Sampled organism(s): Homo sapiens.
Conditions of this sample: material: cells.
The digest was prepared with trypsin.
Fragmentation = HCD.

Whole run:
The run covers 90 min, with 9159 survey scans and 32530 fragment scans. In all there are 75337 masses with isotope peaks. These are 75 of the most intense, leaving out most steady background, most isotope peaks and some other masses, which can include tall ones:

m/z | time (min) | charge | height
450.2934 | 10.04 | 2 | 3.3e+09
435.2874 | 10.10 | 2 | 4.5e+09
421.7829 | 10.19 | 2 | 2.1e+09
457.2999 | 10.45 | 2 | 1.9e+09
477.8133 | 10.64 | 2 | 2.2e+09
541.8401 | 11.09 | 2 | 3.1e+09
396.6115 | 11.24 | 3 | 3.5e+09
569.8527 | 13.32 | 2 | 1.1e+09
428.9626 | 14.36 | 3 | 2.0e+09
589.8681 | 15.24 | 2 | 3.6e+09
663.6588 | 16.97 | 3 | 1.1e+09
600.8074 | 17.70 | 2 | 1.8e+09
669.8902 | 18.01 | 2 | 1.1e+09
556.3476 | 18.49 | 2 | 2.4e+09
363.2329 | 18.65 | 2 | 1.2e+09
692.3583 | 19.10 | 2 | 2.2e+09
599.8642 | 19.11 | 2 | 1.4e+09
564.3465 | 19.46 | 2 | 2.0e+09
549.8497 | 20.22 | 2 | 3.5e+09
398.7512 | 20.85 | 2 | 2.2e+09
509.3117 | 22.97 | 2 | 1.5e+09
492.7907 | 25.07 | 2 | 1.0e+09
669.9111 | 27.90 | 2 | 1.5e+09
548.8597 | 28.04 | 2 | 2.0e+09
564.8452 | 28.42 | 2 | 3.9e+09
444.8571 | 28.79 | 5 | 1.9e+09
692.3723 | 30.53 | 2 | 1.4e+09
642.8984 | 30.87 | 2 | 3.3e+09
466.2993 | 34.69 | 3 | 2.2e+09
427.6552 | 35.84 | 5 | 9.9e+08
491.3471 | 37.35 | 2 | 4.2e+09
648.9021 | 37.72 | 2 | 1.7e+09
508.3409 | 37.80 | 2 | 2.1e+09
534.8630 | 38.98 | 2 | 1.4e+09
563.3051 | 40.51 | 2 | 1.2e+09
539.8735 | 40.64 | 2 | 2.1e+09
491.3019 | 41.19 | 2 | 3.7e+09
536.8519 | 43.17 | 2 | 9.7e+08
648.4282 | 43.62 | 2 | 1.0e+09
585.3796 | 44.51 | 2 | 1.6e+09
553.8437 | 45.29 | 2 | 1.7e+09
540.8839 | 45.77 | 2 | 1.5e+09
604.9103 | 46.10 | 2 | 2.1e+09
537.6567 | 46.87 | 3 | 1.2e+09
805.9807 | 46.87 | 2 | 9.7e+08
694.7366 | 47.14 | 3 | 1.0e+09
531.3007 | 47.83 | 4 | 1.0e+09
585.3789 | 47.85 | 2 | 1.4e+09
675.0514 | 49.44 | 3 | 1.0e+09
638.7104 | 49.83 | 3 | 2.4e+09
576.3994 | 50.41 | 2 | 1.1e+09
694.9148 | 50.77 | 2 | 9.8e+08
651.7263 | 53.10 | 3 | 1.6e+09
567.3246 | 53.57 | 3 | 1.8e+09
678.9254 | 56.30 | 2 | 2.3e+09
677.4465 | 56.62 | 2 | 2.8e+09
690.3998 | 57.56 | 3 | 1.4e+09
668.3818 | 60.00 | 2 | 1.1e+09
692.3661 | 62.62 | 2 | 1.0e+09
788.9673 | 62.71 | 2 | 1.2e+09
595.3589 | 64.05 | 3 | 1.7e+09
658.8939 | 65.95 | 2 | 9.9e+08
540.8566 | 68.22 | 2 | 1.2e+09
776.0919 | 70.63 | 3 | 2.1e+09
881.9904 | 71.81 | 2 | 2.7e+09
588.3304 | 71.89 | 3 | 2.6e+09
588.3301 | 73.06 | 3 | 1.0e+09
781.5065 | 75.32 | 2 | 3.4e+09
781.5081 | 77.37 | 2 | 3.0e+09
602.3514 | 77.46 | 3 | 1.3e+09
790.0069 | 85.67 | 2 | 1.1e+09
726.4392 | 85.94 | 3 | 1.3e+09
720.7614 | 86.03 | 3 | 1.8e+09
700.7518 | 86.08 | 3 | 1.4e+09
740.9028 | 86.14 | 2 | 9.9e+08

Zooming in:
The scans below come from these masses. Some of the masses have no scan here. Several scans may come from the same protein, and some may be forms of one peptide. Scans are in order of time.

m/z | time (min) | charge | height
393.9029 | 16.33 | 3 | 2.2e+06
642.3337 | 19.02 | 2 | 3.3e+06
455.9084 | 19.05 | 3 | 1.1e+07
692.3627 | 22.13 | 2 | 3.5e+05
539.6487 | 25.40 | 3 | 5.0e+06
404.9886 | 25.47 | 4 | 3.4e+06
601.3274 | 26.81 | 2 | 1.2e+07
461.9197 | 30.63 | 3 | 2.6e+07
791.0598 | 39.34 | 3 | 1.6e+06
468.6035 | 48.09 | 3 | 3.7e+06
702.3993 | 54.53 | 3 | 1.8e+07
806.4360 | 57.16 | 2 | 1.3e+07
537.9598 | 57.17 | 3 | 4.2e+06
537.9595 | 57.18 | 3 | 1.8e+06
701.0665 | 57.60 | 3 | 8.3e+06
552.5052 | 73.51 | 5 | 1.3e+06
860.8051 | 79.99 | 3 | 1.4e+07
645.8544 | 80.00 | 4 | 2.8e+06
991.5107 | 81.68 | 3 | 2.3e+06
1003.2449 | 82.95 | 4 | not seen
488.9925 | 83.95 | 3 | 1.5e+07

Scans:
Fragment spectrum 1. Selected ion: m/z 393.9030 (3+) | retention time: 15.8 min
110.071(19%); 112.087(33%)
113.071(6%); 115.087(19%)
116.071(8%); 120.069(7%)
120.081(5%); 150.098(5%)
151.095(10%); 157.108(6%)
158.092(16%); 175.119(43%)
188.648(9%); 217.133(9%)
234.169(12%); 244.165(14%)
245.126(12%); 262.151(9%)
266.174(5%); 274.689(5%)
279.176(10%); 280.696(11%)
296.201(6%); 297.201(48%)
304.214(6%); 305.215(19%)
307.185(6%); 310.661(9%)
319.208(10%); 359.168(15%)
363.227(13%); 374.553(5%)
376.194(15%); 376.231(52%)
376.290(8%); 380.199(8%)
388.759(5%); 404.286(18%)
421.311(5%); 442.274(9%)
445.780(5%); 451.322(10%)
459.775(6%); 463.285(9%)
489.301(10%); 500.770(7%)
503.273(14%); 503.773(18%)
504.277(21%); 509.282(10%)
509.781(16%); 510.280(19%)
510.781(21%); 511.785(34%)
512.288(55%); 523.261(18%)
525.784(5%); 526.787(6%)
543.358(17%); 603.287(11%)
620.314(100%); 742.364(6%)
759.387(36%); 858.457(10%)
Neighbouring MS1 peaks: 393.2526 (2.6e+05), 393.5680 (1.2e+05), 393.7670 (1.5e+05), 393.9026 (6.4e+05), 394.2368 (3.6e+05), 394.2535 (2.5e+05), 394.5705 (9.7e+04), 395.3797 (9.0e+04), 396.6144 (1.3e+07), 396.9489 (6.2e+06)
Marked peaks: {"y1": 175.12, "y2": 262.15, "y3": 376.19, "y4": 523.26, "y5": 620.31, "y5++": 310.66, "b1": 404.29, "b2++": 280.70, "b5++": 459.78, "y1-H2O": 157.11, "y1-NH3": 158.09, "y2-NH3": 245.13, "y3-NH3": 359.17, "y5-NH3": 603.29, "y6-NH3": 759.39, "y6-NH3++": 380.20, "b2-NH3": 543.36, "a1": 376.29, "imm R-NH3": 112.09, "imm F": 120.08, "cleaved tag": 305.22}
Likeliest peptide: [TMTpro]-VRPFNSR
Chance of being right: 0.99
From: Kinesin-like protein KIF1A (KIF1A, Q12756) (or a close relative)

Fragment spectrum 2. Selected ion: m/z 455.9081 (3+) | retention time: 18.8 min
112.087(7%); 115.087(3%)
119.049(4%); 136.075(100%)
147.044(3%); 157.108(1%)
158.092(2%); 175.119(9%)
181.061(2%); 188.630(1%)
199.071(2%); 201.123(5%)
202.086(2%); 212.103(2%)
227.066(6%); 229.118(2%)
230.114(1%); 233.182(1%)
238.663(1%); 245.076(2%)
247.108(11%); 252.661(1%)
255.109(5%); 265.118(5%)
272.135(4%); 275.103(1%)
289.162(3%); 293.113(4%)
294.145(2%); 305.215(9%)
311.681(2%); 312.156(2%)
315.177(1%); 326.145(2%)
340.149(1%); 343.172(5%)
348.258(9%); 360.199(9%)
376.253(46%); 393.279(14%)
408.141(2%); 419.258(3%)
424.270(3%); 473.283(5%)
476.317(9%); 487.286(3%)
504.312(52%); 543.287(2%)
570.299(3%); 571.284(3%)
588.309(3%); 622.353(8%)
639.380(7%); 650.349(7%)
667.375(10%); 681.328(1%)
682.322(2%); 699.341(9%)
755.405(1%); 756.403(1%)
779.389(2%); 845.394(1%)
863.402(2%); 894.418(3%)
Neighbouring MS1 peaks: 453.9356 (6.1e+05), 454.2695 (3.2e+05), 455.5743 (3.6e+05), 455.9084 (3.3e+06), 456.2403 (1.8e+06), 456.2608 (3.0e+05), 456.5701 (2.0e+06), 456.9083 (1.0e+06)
Marked peaks: {"y1": 175.12, "y2": 289.16, "y3": 360.20, "y4": 473.28, "y5": 588.31, "y6": 699.34, "b1": 376.25, "b2": 504.31, "b3": 667.38, "y1-H2O": 157.11, "y1-NH3": 158.09, "y2-NH3": 272.14, "y3-NH3": 343.17, "y5-H2O": 570.30, "y5-NH3": 571.28, "y6-H2O": 681.33, "b2-NH3": 487.29, "b3-NH3": 650.35, "a1": 348.26, "a2": 476.32, "a3": 639.38, "int(E[Dehydrated]D-CO)": 199.07, "int(DI-CO)": 201.12, "int(E[Dehydrated]D)": 227.07, "int(DI)": 229.12, "int(YE[Dehydrated]-CO)": 247.11, "int(YE[Dehydrated])": 275.10, "int(E[Dehydrated]DI)": 340.15, "imm R-NH3": 112.09, "imm Y": 136.08, "cleaved tag": 305.22}
Likeliest peptide: [TMTpro]-AQYE[Dehydrated]DIANR
Chance of being right: 0.85
Close rivals: something else - 0.15
From: Keratin, type II cytoskeletal 8 (KRT8, P05787) (or a close relative)

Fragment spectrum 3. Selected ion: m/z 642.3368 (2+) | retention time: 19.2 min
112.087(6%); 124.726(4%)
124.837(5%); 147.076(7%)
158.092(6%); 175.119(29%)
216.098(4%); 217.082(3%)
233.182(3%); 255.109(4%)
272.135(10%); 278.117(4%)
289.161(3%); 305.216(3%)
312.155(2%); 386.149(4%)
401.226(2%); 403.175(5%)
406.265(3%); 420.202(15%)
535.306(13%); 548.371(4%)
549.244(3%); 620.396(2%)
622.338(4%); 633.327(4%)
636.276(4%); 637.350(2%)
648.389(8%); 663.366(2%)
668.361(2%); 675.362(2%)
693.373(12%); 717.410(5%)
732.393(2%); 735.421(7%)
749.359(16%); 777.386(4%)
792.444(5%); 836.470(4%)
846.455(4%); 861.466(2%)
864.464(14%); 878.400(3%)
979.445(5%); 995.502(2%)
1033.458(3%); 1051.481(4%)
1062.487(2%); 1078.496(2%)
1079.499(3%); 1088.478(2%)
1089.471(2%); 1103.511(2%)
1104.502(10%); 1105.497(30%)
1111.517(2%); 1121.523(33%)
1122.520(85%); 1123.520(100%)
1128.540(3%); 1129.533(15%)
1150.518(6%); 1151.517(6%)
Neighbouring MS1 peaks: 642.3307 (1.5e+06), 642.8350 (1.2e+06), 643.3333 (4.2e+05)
Marked peaks: {"y1": 175.12, "y2": 289.16, "y3": 420.20, "y4": 549.24, "y5": 636.28, "y6": 749.36, "y7": 878.40, "b1": 406.27, "b2": 535.31, "b3": 648.39, "b4": 735.42, "b5": 864.46, "b6": 995.50, "y1-NH3": 158.09, "y2-NH3": 272.14, "y3-NH3": 403.18, "b4-H2O": 717.41, "b5-H2O": 846.46, "a3": 620.40, "a5": 836.47, "parent-H2O++": 633.33, "imm R-NH3": 112.09, "cleaved tag": 305.22}
Likeliest peptide: [TMTpro]-TEISEMNR
Chance of being right: 0.90
From: Keratin, type II cytoskeletal 8 (KRT8, P05787) (or a close relative)

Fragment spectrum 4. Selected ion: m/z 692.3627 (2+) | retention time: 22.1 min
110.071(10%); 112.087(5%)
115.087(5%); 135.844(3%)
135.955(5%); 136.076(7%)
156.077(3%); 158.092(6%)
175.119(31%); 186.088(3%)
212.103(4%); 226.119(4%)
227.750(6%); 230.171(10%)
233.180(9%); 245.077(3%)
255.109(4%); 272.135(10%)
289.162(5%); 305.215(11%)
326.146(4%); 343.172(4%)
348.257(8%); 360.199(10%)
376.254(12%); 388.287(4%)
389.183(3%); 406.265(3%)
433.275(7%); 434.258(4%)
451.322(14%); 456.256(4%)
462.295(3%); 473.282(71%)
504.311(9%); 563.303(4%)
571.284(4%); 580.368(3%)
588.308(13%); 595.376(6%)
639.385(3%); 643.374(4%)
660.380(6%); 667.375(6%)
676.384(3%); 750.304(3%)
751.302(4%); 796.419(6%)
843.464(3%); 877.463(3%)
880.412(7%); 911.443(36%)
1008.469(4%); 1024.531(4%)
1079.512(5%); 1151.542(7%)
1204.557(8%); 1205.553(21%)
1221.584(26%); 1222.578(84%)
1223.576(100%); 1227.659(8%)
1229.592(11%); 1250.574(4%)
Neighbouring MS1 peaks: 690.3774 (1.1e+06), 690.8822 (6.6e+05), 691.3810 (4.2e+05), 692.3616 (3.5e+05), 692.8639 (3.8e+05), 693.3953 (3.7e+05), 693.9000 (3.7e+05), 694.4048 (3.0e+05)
Compared with scan 2, the neutral mass is about 18.01 Da heavier. The peaks in common include scan 2's b1, b2, b3, y1, y2, y3, y4 and y5.
Marked peaks: {"y1": 175.12, "y2": 289.16, "y3": 360.20, "y4": 473.28, "y5": 588.31, "y7": 880.41, "y8": 1008.47, "b1": 376.25, "b2": 504.31, "b3": 667.38, "b4": 796.42, "b5": 911.44, "b6": 1024.53, "y1-NH3": 158.09, "y2-NH3": 272.14, "y3-NH3": 343.17, "y4-NH3": 456.26, "y5-NH3": 571.28, "a1": 348.26, "a3": 639.39, "imm R-NH3": 112.09, "imm Y": 136.08, "cleaved tag": 305.22}
Likeliest peptide: [TMTpro]-AQYEDIANR
Chance of being right: 0.99
From: Keratin, type II cytoskeletal 8 (KRT8, P05787) (or a close relative)

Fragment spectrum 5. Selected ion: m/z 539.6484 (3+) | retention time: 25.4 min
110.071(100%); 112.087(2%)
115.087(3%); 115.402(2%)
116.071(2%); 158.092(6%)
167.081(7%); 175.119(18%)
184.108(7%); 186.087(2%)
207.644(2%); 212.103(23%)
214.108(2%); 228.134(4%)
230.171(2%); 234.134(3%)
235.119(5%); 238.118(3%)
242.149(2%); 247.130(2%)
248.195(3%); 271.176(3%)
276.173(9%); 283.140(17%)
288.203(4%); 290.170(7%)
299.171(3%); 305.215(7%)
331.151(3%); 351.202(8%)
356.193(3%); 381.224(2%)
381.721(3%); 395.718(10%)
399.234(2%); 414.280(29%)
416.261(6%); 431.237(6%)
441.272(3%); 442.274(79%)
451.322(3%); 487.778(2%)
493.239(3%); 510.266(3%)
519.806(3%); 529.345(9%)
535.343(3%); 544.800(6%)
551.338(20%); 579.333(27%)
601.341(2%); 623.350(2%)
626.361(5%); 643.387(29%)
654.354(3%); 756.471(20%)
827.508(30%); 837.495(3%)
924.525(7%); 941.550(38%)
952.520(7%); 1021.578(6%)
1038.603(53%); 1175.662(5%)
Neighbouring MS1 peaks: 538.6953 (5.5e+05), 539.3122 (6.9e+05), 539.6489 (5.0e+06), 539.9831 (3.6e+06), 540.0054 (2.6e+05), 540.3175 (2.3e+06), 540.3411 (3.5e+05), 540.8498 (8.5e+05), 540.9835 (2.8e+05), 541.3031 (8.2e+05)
Marked peaks: {"y1": 175.12, "y2": 288.20, "y3": 416.26, "y4": 529.35, "y5": 643.39, "y6": 756.47, "y7": 827.51, "y8": 941.55, "y9": 1038.60, "y9++": 519.81, "y10": 1175.66, "b1": 442.27, "b2": 579.33, "b2++": 290.17, "b4++": 395.72, "b5++": 431.24, "b6++": 487.78, "b7++": 544.80, "b8++": 601.34, "y1-NH3": 158.09, "y2-NH3": 271.18, "y3-NH3": 399.23, "y5-NH3": 626.36, "y8-NH3": 924.53, "y9-NH3": 1021.58, "a1": 414.28, "a2": 551.34, "int(PN-CO)": 184.11, "int(NA)": 186.09, "int(PN)": 212.10, "int(LN)": 228.13, "int(HP)": 235.12, "int(LQ)": 242.15, "int(PNA)": 283.14, "int(NAL)": 299.17, "int(NLQ)": 356.19, "int(PNALN)": 510.27, "int(PNALNL)": 623.35, "imm H": 110.07, "imm R-NH3": 112.09, "cleaved tag": 305.22}
Likeliest peptide: [TMTpro]-HHPNALNLQLR
Chance of being right: 0.99
From: Anaphase-promoting complex subunit 1 (ANAPC1, Q9H1A4)

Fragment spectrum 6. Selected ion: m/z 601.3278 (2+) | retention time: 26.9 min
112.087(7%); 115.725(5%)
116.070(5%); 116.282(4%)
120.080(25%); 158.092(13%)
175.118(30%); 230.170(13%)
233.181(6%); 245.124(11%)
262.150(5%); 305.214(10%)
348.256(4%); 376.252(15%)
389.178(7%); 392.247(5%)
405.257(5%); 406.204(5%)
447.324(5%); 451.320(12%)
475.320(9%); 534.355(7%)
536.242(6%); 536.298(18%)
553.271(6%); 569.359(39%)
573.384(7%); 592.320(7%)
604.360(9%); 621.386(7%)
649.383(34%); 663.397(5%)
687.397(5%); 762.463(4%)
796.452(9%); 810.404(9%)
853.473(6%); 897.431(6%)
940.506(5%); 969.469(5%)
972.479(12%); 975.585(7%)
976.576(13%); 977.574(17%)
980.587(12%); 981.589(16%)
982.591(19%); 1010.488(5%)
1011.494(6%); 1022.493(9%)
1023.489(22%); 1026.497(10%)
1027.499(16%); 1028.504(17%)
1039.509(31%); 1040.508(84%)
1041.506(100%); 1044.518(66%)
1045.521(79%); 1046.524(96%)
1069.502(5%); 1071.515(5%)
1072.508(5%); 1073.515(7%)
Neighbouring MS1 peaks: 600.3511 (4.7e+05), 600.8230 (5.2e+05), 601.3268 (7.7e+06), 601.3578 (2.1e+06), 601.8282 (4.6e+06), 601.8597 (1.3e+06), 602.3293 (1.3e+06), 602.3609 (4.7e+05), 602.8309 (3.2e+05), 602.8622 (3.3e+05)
Marked peaks: {"y1": 175.12, "y2": 262.15, "y4": 406.20, "y5": 553.27, "y8": 810.40, "b1": 392.25, "b3": 536.30, "b4": 649.38, "b5": 796.45, "b6": 853.47, "b7": 940.51, "y1-NH3": 158.09, "y2-NH3": 245.12, "y4-NH3": 389.18, "y5-NH3": 536.24, "a4": 621.39, "parent-H2O++": 592.32, "imm R-NH3": 112.09, "imm F": 120.08, "cleaved tag": 305.21}
Likeliest peptide: [TMTpro]-SGSLFGSSR
Chance of being right: 0.99
From: Anaphase-promoting complex subunit 1 (ANAPC1, Q9H1A4)

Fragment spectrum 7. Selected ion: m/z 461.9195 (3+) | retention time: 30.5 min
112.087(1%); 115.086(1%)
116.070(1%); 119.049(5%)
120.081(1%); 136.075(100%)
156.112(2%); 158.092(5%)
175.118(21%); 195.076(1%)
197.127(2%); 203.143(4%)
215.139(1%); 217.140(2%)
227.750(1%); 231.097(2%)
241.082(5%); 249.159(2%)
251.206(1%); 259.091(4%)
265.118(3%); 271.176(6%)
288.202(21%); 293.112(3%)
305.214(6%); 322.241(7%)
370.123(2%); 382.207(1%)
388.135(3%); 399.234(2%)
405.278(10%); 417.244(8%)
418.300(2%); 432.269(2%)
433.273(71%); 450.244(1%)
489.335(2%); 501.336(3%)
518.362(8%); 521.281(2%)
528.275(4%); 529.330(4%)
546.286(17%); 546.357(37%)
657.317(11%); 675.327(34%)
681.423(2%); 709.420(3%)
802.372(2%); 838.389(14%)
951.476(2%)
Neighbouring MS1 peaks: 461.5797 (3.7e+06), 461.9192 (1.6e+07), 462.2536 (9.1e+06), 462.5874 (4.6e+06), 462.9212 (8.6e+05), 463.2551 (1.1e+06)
Marked peaks: {"y1": 175.12, "y2": 288.20, "y3": 417.24, "y4": 546.29, "y5": 675.33, "y6": 838.39, "y7": 951.48, "b1": 433.27, "b2": 546.36, "b3": 709.42, "y1-NH3": 158.09, "y2-NH3": 271.18, "y3-H2O": 399.23, "y4-H2O": 528.28, "y5-H2O": 657.32, "b2-NH3": 529.33, "a1": 405.28, "a2": 518.36, "a3": 681.42, "int(EE-CO)": 231.10, "int(EE-H2O)": 241.08, "int(EE)": 259.09, "int(YE-CO)": 265.12, "int(YE)": 293.11, "int(EEE-H2O)": 370.12, "int(EEE)": 388.14, "imm R-NH3": 112.09, "imm Y": 136.08, "cleaved tag": 305.21}
Likeliest peptide: [TMTpro]-QLYEEEIR
Chance of being right: 0.99
From: Keratin, type II cytoskeletal 8 (KRT8, P05787) (or a close relative)

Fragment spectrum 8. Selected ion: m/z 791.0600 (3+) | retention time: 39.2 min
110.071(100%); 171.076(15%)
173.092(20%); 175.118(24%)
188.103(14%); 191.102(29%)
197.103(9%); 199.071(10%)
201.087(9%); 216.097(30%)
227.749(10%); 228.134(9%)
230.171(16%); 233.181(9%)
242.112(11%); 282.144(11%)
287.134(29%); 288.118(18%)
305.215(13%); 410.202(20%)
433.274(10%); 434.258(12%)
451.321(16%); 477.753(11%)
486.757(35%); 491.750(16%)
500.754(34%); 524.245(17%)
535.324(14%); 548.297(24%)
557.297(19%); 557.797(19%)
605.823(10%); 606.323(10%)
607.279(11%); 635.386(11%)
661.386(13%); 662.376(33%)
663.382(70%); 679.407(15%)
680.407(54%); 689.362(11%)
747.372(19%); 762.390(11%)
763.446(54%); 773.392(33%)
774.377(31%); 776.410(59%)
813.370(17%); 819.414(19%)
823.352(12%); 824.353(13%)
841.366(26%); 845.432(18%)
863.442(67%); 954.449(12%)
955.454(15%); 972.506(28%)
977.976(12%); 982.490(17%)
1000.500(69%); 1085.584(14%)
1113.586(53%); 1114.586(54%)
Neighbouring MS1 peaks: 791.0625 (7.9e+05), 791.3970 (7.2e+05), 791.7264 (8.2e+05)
Marked peaks: {"y2": 191.10, "b1": 434.26, "b2": 548.30, "b3": 661.39, "b4": 776.41, "b5": 863.44, "b6": 1000.50, "b6++": 500.75, "b7": 1113.59, "b7++": 557.30, "b8++": 605.82, "y2-H2O": 173.09, "y3-H2O": 287.13, "y3-NH3": 288.12, "b5-H2O": 845.43, "b6-H2O": 982.49, "b6-H2O++": 491.75, "a6": 972.51, "a7": 1085.58, "int(SQ-CO)": 188.10, "int(SQ)": 216.10, "int(NL)": 228.13, "int(PPS)": 282.14, "int(PPSQ)": 410.20, "int(PPSQN)": 524.25, "imm H": 110.07, "cleaved tag": 305.22, "b7++ iso1": 557.80, "b8++ iso1": 606.32, "b7 iso1": 1114.59}
Likeliest peptide: [TMTpro]-ENLDSHLPPSQNTSELNTA
Chance of being right: 0.99
From: Cyclin-dependent kinase 6 (CDK6, Q00534)

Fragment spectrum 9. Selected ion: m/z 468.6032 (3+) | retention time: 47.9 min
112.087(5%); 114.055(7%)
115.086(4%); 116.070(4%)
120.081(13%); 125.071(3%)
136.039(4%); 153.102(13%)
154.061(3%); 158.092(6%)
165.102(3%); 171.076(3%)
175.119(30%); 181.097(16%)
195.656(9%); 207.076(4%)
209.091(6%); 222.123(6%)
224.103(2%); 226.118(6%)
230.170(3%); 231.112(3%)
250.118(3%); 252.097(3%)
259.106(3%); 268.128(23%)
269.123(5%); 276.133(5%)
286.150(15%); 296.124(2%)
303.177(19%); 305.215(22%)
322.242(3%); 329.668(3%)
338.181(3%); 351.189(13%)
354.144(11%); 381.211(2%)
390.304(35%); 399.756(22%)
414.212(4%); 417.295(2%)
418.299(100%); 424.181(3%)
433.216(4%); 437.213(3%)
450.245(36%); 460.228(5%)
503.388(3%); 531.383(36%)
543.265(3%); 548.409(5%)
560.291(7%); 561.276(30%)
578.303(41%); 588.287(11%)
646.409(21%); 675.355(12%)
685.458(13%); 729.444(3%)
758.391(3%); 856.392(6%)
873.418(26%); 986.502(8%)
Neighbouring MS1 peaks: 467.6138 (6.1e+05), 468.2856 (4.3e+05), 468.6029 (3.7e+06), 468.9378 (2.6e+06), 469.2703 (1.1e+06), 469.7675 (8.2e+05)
Marked peaks: {"y1": 175.12, "y2": 303.18, "y3": 450.25, "y4": 578.30, "y5": 675.36, "y5++": 338.18, "y6": 758.39, "y7": 873.42, "y7++": 437.21, "y8": 986.50, "b1": 418.30, "b2": 531.38, "b3": 646.41, "b4": 729.44, "y1-NH3": 158.09, "y2-NH3": 286.15, "y3-NH3": 433.22, "y4-H2O": 560.29, "y4-NH3": 561.28, "y5-NH3++": 329.67, "y7-NH3": 856.39, "a1": 390.30, "a2": 503.39, "int(T[Dehydrated]P-CO)": 153.10, "int(T[Dehydrated]P)": 181.10, "int(PQ)": 226.12, "int(QF)": 276.13, "int(DT[Dehydrated]P)": 296.12, "int(DT[Dehydrated]PQ)": 424.18, "imm R-NH3": 112.09, "imm F": 120.08, "cleaved tag": 305.22}
Likeliest peptide: [TMTpro]-IIDT[Dehydrated]PQFQR
Chance of being right: 0.90
From: Deoxynucleoside triphosphate triphosphohydrolase SAMHD1 (SAMHD1, Q9Y3Z3)

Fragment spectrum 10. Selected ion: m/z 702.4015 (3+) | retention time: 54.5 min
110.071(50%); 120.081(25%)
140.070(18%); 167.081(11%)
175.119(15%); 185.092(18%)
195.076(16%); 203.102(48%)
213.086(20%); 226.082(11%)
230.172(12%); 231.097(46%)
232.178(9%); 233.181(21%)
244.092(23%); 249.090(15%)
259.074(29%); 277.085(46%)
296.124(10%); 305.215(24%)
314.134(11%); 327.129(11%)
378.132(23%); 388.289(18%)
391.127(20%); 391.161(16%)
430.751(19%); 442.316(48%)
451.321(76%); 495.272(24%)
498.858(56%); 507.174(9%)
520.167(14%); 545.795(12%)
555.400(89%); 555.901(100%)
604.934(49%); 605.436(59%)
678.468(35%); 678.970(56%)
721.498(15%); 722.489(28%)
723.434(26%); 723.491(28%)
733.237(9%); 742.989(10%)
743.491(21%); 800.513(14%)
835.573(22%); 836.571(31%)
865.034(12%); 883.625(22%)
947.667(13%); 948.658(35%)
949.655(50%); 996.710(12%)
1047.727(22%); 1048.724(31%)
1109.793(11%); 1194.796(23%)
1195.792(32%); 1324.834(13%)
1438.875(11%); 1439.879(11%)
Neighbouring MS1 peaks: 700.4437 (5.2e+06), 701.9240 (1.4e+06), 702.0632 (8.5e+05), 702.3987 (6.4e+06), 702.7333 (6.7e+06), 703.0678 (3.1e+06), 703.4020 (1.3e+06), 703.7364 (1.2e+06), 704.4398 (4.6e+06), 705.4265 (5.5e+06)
Marked peaks: {"y1": 451.32, "y2": 883.63, "y2++": 442.32, "y3": 996.71, "y3++": 498.86, "y4": 1109.79, "y4++": 555.40, "y5++": 604.93, "y6++": 678.47, "y7++": 742.99, "b2": 231.10, "b3": 378.13, "b4": 507.17, "b2-H2O": 213.09, "b3-CH4SO": 314.13, "b6-NH3": 733.24, "a2": 203.10, "int(M[Oxidation]EN)": 391.13, "int(NEF)": 391.16, "imm F": 120.08, "cleaved tag": 305.22, "y4++ iso1": 555.90, "y5++ iso1": 605.44, "y6++ iso1": 678.97}
Likeliest peptide: TEM[Oxidation]ENEFVLIK[TMTpro]K[TMTpro]
Chance of being right: 0.99
From: Keratin, type II cytoskeletal 8 (KRT8, P05787) (or a close relative)

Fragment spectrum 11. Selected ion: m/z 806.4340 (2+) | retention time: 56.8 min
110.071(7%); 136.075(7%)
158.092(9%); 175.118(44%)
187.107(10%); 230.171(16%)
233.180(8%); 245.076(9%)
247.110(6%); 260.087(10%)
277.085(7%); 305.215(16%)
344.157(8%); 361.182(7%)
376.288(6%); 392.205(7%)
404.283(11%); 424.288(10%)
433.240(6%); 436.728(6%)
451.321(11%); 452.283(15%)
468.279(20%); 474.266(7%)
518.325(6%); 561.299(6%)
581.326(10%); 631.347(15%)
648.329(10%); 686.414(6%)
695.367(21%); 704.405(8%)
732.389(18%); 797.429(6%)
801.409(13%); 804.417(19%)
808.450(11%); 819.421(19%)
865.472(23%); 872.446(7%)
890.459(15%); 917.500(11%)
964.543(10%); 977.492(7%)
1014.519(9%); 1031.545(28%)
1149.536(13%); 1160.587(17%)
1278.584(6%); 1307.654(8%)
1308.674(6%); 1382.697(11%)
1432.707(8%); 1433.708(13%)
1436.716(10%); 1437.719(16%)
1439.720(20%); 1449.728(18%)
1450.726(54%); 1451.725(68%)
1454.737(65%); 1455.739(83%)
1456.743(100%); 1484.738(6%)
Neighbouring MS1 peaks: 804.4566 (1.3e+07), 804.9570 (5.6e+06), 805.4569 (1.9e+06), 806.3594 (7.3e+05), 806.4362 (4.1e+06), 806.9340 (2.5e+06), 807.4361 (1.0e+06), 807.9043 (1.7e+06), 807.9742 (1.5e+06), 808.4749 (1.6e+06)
Marked peaks: {"y1": 175.12, "y3": 361.18, "y4": 474.27, "y5": 561.30, "y6": 648.33, "y8": 804.42, "y9": 917.50, "y10": 1031.55, "y11": 1160.59, "b1": 452.28, "b2": 581.33, "b3": 695.37, "b4": 808.45, "b5": 865.47, "b6": 964.54, "y1-NH3": 158.09, "y3-NH3": 344.16, "y10-NH3": 1014.52, "a1": 424.29, "parent-H2O++": 797.43, "cleaved tag": 305.22}
Likeliest peptide: [TMTpro]-FENLGVSSLGER
Chance of being right: 0.99
From: Deoxynucleoside triphosphate triphosphohydrolase SAMHD1 (SAMHD1, Q9Y3Z3)

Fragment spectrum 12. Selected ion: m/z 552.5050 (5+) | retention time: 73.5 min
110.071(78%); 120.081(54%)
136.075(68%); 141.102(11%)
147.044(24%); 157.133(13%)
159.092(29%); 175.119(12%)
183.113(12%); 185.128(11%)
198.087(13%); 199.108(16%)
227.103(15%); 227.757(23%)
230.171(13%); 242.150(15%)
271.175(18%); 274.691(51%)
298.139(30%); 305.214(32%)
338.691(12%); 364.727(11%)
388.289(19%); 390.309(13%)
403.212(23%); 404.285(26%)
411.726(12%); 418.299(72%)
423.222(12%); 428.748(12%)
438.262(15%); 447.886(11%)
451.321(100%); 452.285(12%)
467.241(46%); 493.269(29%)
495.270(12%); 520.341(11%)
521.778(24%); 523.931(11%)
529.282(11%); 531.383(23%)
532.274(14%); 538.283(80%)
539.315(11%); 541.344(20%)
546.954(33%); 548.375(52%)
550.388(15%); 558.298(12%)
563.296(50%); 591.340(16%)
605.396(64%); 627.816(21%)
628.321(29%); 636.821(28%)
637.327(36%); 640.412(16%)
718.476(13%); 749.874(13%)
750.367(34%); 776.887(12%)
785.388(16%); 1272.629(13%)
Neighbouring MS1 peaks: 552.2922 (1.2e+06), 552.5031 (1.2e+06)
Marked peaks: {"y1": 451.32, "y2": 548.38, "y2++": 274.69, "y3": 605.40, "y4": 718.48, "b1": 404.29, "b2": 541.34, "b2++": 271.18, "b3": 640.41, "b5++": 428.75, "b6++": 493.27, "b7++": 521.78, "b9++": 636.82, "b11++": 749.87, "b12++": 785.39, "b8-H2O++": 563.30, "b9-H2O++": 627.82, "int(PEA)": 298.14, "imm H": 110.07, "cleaved tag": 305.21, "b9-H2O++ iso1": 628.32, "b9++ iso1": 637.33}
Likeliest peptide: [TMTpro]-VHVSEEGTEPEAMLQVLGPK[TMTpro]
Chance of being right: 0.99
From: Gelsolin (GSN, P06396)

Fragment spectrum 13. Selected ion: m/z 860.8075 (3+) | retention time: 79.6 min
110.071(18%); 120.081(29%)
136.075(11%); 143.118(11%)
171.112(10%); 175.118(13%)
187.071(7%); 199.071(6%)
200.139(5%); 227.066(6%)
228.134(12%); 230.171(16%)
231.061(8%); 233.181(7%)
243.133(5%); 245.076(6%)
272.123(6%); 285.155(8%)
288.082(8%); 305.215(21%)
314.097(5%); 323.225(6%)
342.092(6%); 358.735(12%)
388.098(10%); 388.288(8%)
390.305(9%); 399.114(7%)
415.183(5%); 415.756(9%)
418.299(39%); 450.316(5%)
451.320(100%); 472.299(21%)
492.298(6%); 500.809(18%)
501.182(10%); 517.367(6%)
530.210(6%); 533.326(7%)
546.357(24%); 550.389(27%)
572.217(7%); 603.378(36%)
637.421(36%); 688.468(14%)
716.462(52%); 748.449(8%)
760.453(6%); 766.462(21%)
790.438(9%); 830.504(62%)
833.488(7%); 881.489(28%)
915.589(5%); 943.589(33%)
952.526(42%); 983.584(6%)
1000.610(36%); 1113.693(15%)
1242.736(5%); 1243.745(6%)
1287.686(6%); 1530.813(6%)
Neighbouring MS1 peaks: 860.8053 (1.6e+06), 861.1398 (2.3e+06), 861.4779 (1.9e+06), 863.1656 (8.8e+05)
Marked peaks: {"y1": 451.32, "y2": 550.39, "y3": 637.42, "y4": 766.46, "y5": 881.49, "y6": 952.53, "b1": 418.30, "b2": 546.36, "b3": 603.38, "b4": 716.46, "b5": 830.50, "b6": 943.59, "b7": 1000.61, "b8": 1113.69, "b9": 1242.74, "y4-H2O": 748.45, "b7-NH3": 983.58, "a1": 390.31, "a4": 688.47, "a6": 915.59, "int(GI-CO)": 143.12, "int(GI)": 171.11, "int(AD)": 187.07, "int(IN-CO)": 200.14, "int(ED-H2O)": 227.07, "int(IN)": 228.13, "int(DD)": 231.06, "int(LE)": 243.13, "int(ED)": 245.08, "int(DGV)": 272.12, "int(GIN)": 285.16, "int(DDG)": 288.08, "int(GLED)": 415.18, "cleaved tag": 305.22, "b9 iso1": 1243.75}
Likeliest peptide: [TMTpro]-LQGINLGLEDDGVADESVK[TMTpro]
Chance of being right: 0.99
From: Centrosomal protein of 97 kDa (CEP97, Q8IW35)

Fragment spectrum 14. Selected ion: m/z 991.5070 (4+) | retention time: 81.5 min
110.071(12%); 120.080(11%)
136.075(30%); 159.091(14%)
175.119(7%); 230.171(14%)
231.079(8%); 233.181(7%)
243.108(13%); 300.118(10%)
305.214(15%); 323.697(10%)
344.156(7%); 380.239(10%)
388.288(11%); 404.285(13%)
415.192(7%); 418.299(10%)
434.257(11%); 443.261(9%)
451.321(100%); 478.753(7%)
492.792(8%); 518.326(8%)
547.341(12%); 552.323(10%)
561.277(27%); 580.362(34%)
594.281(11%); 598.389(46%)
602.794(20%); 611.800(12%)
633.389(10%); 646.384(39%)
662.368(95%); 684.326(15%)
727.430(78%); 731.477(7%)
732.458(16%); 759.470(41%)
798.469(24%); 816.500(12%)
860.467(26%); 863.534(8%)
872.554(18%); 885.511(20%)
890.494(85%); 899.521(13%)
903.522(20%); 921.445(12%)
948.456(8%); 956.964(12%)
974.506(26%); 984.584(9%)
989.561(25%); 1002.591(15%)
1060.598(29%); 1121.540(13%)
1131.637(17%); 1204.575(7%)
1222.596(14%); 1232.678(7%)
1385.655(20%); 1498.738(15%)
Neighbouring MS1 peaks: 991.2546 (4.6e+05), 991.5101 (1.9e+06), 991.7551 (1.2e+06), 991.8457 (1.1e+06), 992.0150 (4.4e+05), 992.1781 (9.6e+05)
Marked peaks: none made
Likeliest peptide: unassigned
Seems to contain ions of: [TMTpro]-ELDPTNM[Oxidation]TYITNQAAVYFEK[TMTpro] (3+, m/z 991.51): y1 451.32, b2 547.34, y2 580.36, b3 662.37, y3 727.43, b5 860.47, y4 890.49, b6 974.51, y5 989.56, y6 1060.60, b7 1121.54, y7 1131.64, b8 1222.60, b9 1385.66, b10 1498.74

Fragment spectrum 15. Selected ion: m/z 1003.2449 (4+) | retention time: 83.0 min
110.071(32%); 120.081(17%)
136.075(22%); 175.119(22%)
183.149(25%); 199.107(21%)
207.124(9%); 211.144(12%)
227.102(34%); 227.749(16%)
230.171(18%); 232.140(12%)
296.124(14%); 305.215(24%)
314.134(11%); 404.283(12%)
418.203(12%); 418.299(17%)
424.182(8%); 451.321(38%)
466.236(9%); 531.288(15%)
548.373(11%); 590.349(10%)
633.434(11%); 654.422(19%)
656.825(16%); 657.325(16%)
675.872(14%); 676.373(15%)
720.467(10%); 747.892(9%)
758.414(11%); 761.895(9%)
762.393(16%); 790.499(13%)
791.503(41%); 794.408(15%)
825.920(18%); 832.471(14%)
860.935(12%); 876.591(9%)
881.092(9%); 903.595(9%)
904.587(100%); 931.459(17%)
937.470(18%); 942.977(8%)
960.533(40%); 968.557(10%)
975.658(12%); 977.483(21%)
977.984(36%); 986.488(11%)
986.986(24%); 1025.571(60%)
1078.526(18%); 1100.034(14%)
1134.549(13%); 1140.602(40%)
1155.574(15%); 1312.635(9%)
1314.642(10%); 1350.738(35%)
Marked peaks: {"y1": 175.12, "y2": 232.14, "y4": 418.20, "y5": 531.29, "y7": 758.41, "y9": 968.56, "y10": 1025.57, "y11": 1140.60, "y13": 1350.74, "y13++": 675.87, "y27+++": 977.48, "b4": 794.41, "b5": 931.46, "b5++": 466.24, "b6": 1078.53, "b8": 1312.64, "b8++": 656.83, "b10++": 761.90, "b11++": 825.92, "b13++": 942.98, "b14++": 986.49, "b12-NH3++": 860.94, "b14-NH3++": 977.98, "b17-NH3++": 1134.55, "int(PI-CO)": 183.15, "int(PE-CO)": 199.11, "int(PI)": 211.14, "int(PE)": 227.10, "int(SPE-H2O)": 296.12, "int(SPE)": 314.13, "imm H": 110.07, "imm F": 120.08, "cleaved tag": 305.22, "b8++ iso1": 657.33, "y13++ iso1": 676.37, "b10++ iso1": 762.39, "b14++ iso1": 986.99}
Likeliest peptide: [TMTpro]-MTEQHFPHPIQSFSPESM[Oxidation]PEPLN[Deamidated]GPINILGEGR selected as M+2
Chance of being right: 0.90
From: Phosphoribosylformylglycinamidine synthase (PFAS, O15067)

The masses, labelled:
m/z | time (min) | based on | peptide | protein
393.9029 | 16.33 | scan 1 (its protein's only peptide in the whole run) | [TMTpro]-VRPFNSR | KIF1A (or a close relative) (rests on one peptide)
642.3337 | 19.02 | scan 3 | [TMTpro]-TEISEMNR | KRT8 (or a close relative)
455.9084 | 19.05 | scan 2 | [TMTpro]-AQYE[Dehydrated]DIANR | KRT8 (or a close relative)
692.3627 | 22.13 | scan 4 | [TMTpro]-AQYEDIANR | KRT8 (or a close relative)
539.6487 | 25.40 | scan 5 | [TMTpro]-HHPNALNLQLR | ANAPC1
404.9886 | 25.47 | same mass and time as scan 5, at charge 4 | [TMTpro]-HHPNALNLQLR | ANAPC1
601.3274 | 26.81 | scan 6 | [TMTpro]-SGSLFGSSR | ANAPC1
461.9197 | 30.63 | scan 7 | [TMTpro]-QLYEEEIR | KRT8 (or a close relative)
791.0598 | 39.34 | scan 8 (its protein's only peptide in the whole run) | [TMTpro]-ENLDSHLPPSQNTSELNTA | CDK6 (rests on one peptide)
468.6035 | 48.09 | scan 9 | [TMTpro]-IIDT[Dehydrated]PQFQR | SAMHD1
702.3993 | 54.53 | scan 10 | TEM[Oxidation]ENEFVLIK[TMTpro]K[TMTpro] | KRT8 (or a close relative)
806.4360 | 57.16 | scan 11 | [TMTpro]-FENLGVSSLGER | SAMHD1
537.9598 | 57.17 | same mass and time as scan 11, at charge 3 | [TMTpro]-FENLGVSSLGER | SAMHD1
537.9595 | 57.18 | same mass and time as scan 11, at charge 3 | [TMTpro]-FENLGVSSLGER | SAMHD1
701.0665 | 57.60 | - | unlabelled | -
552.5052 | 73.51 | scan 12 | [TMTpro]-VHVSEEGTEPEAMLQVLGPK[TMTpro] | GSN
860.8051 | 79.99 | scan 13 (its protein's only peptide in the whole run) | [TMTpro]-LQGINLGLEDDGVADESVK[TMTpro] | CEP97 (rests on one peptide)
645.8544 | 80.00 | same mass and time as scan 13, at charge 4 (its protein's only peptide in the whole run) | [TMTpro]-LQGINLGLEDDGVADESVK[TMTpro] | CEP97 (rests on one peptide)
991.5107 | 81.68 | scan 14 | unlabelled | -
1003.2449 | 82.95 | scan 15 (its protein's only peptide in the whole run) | [TMTpro]-MTEQHFPHPIQSFSPESM[Oxidation]PEPLN[Deamidated]GPINILGEGR selected as M+2 | PFAS (rests on one peptide)
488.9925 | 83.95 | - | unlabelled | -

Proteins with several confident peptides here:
- Scans 2, 3, 4, 7 and 10: 4 peptides of Keratin, type II cytoskeletal 8 (KRT8, P05787). These scans cover residues 187-198, 226-233, 265-273 and 305-312 of its 483 residues. 1 of the peptides could also come from a close relative.
- Scans 5 and 6: 2 peptides of Anaphase-promoting complex subunit 1 (ANAPC1, Q9H1A4). These scans cover residues 30-40 and 227-235 of its 1944 residues.
- Scans 9 and 11: 2 peptides of Deoxynucleoside triphosphate triphosphohydrolase SAMHD1 (SAMHD1, Q9Y3Z3). These scans cover residues 86-97 and 135-143 of its 626 residues.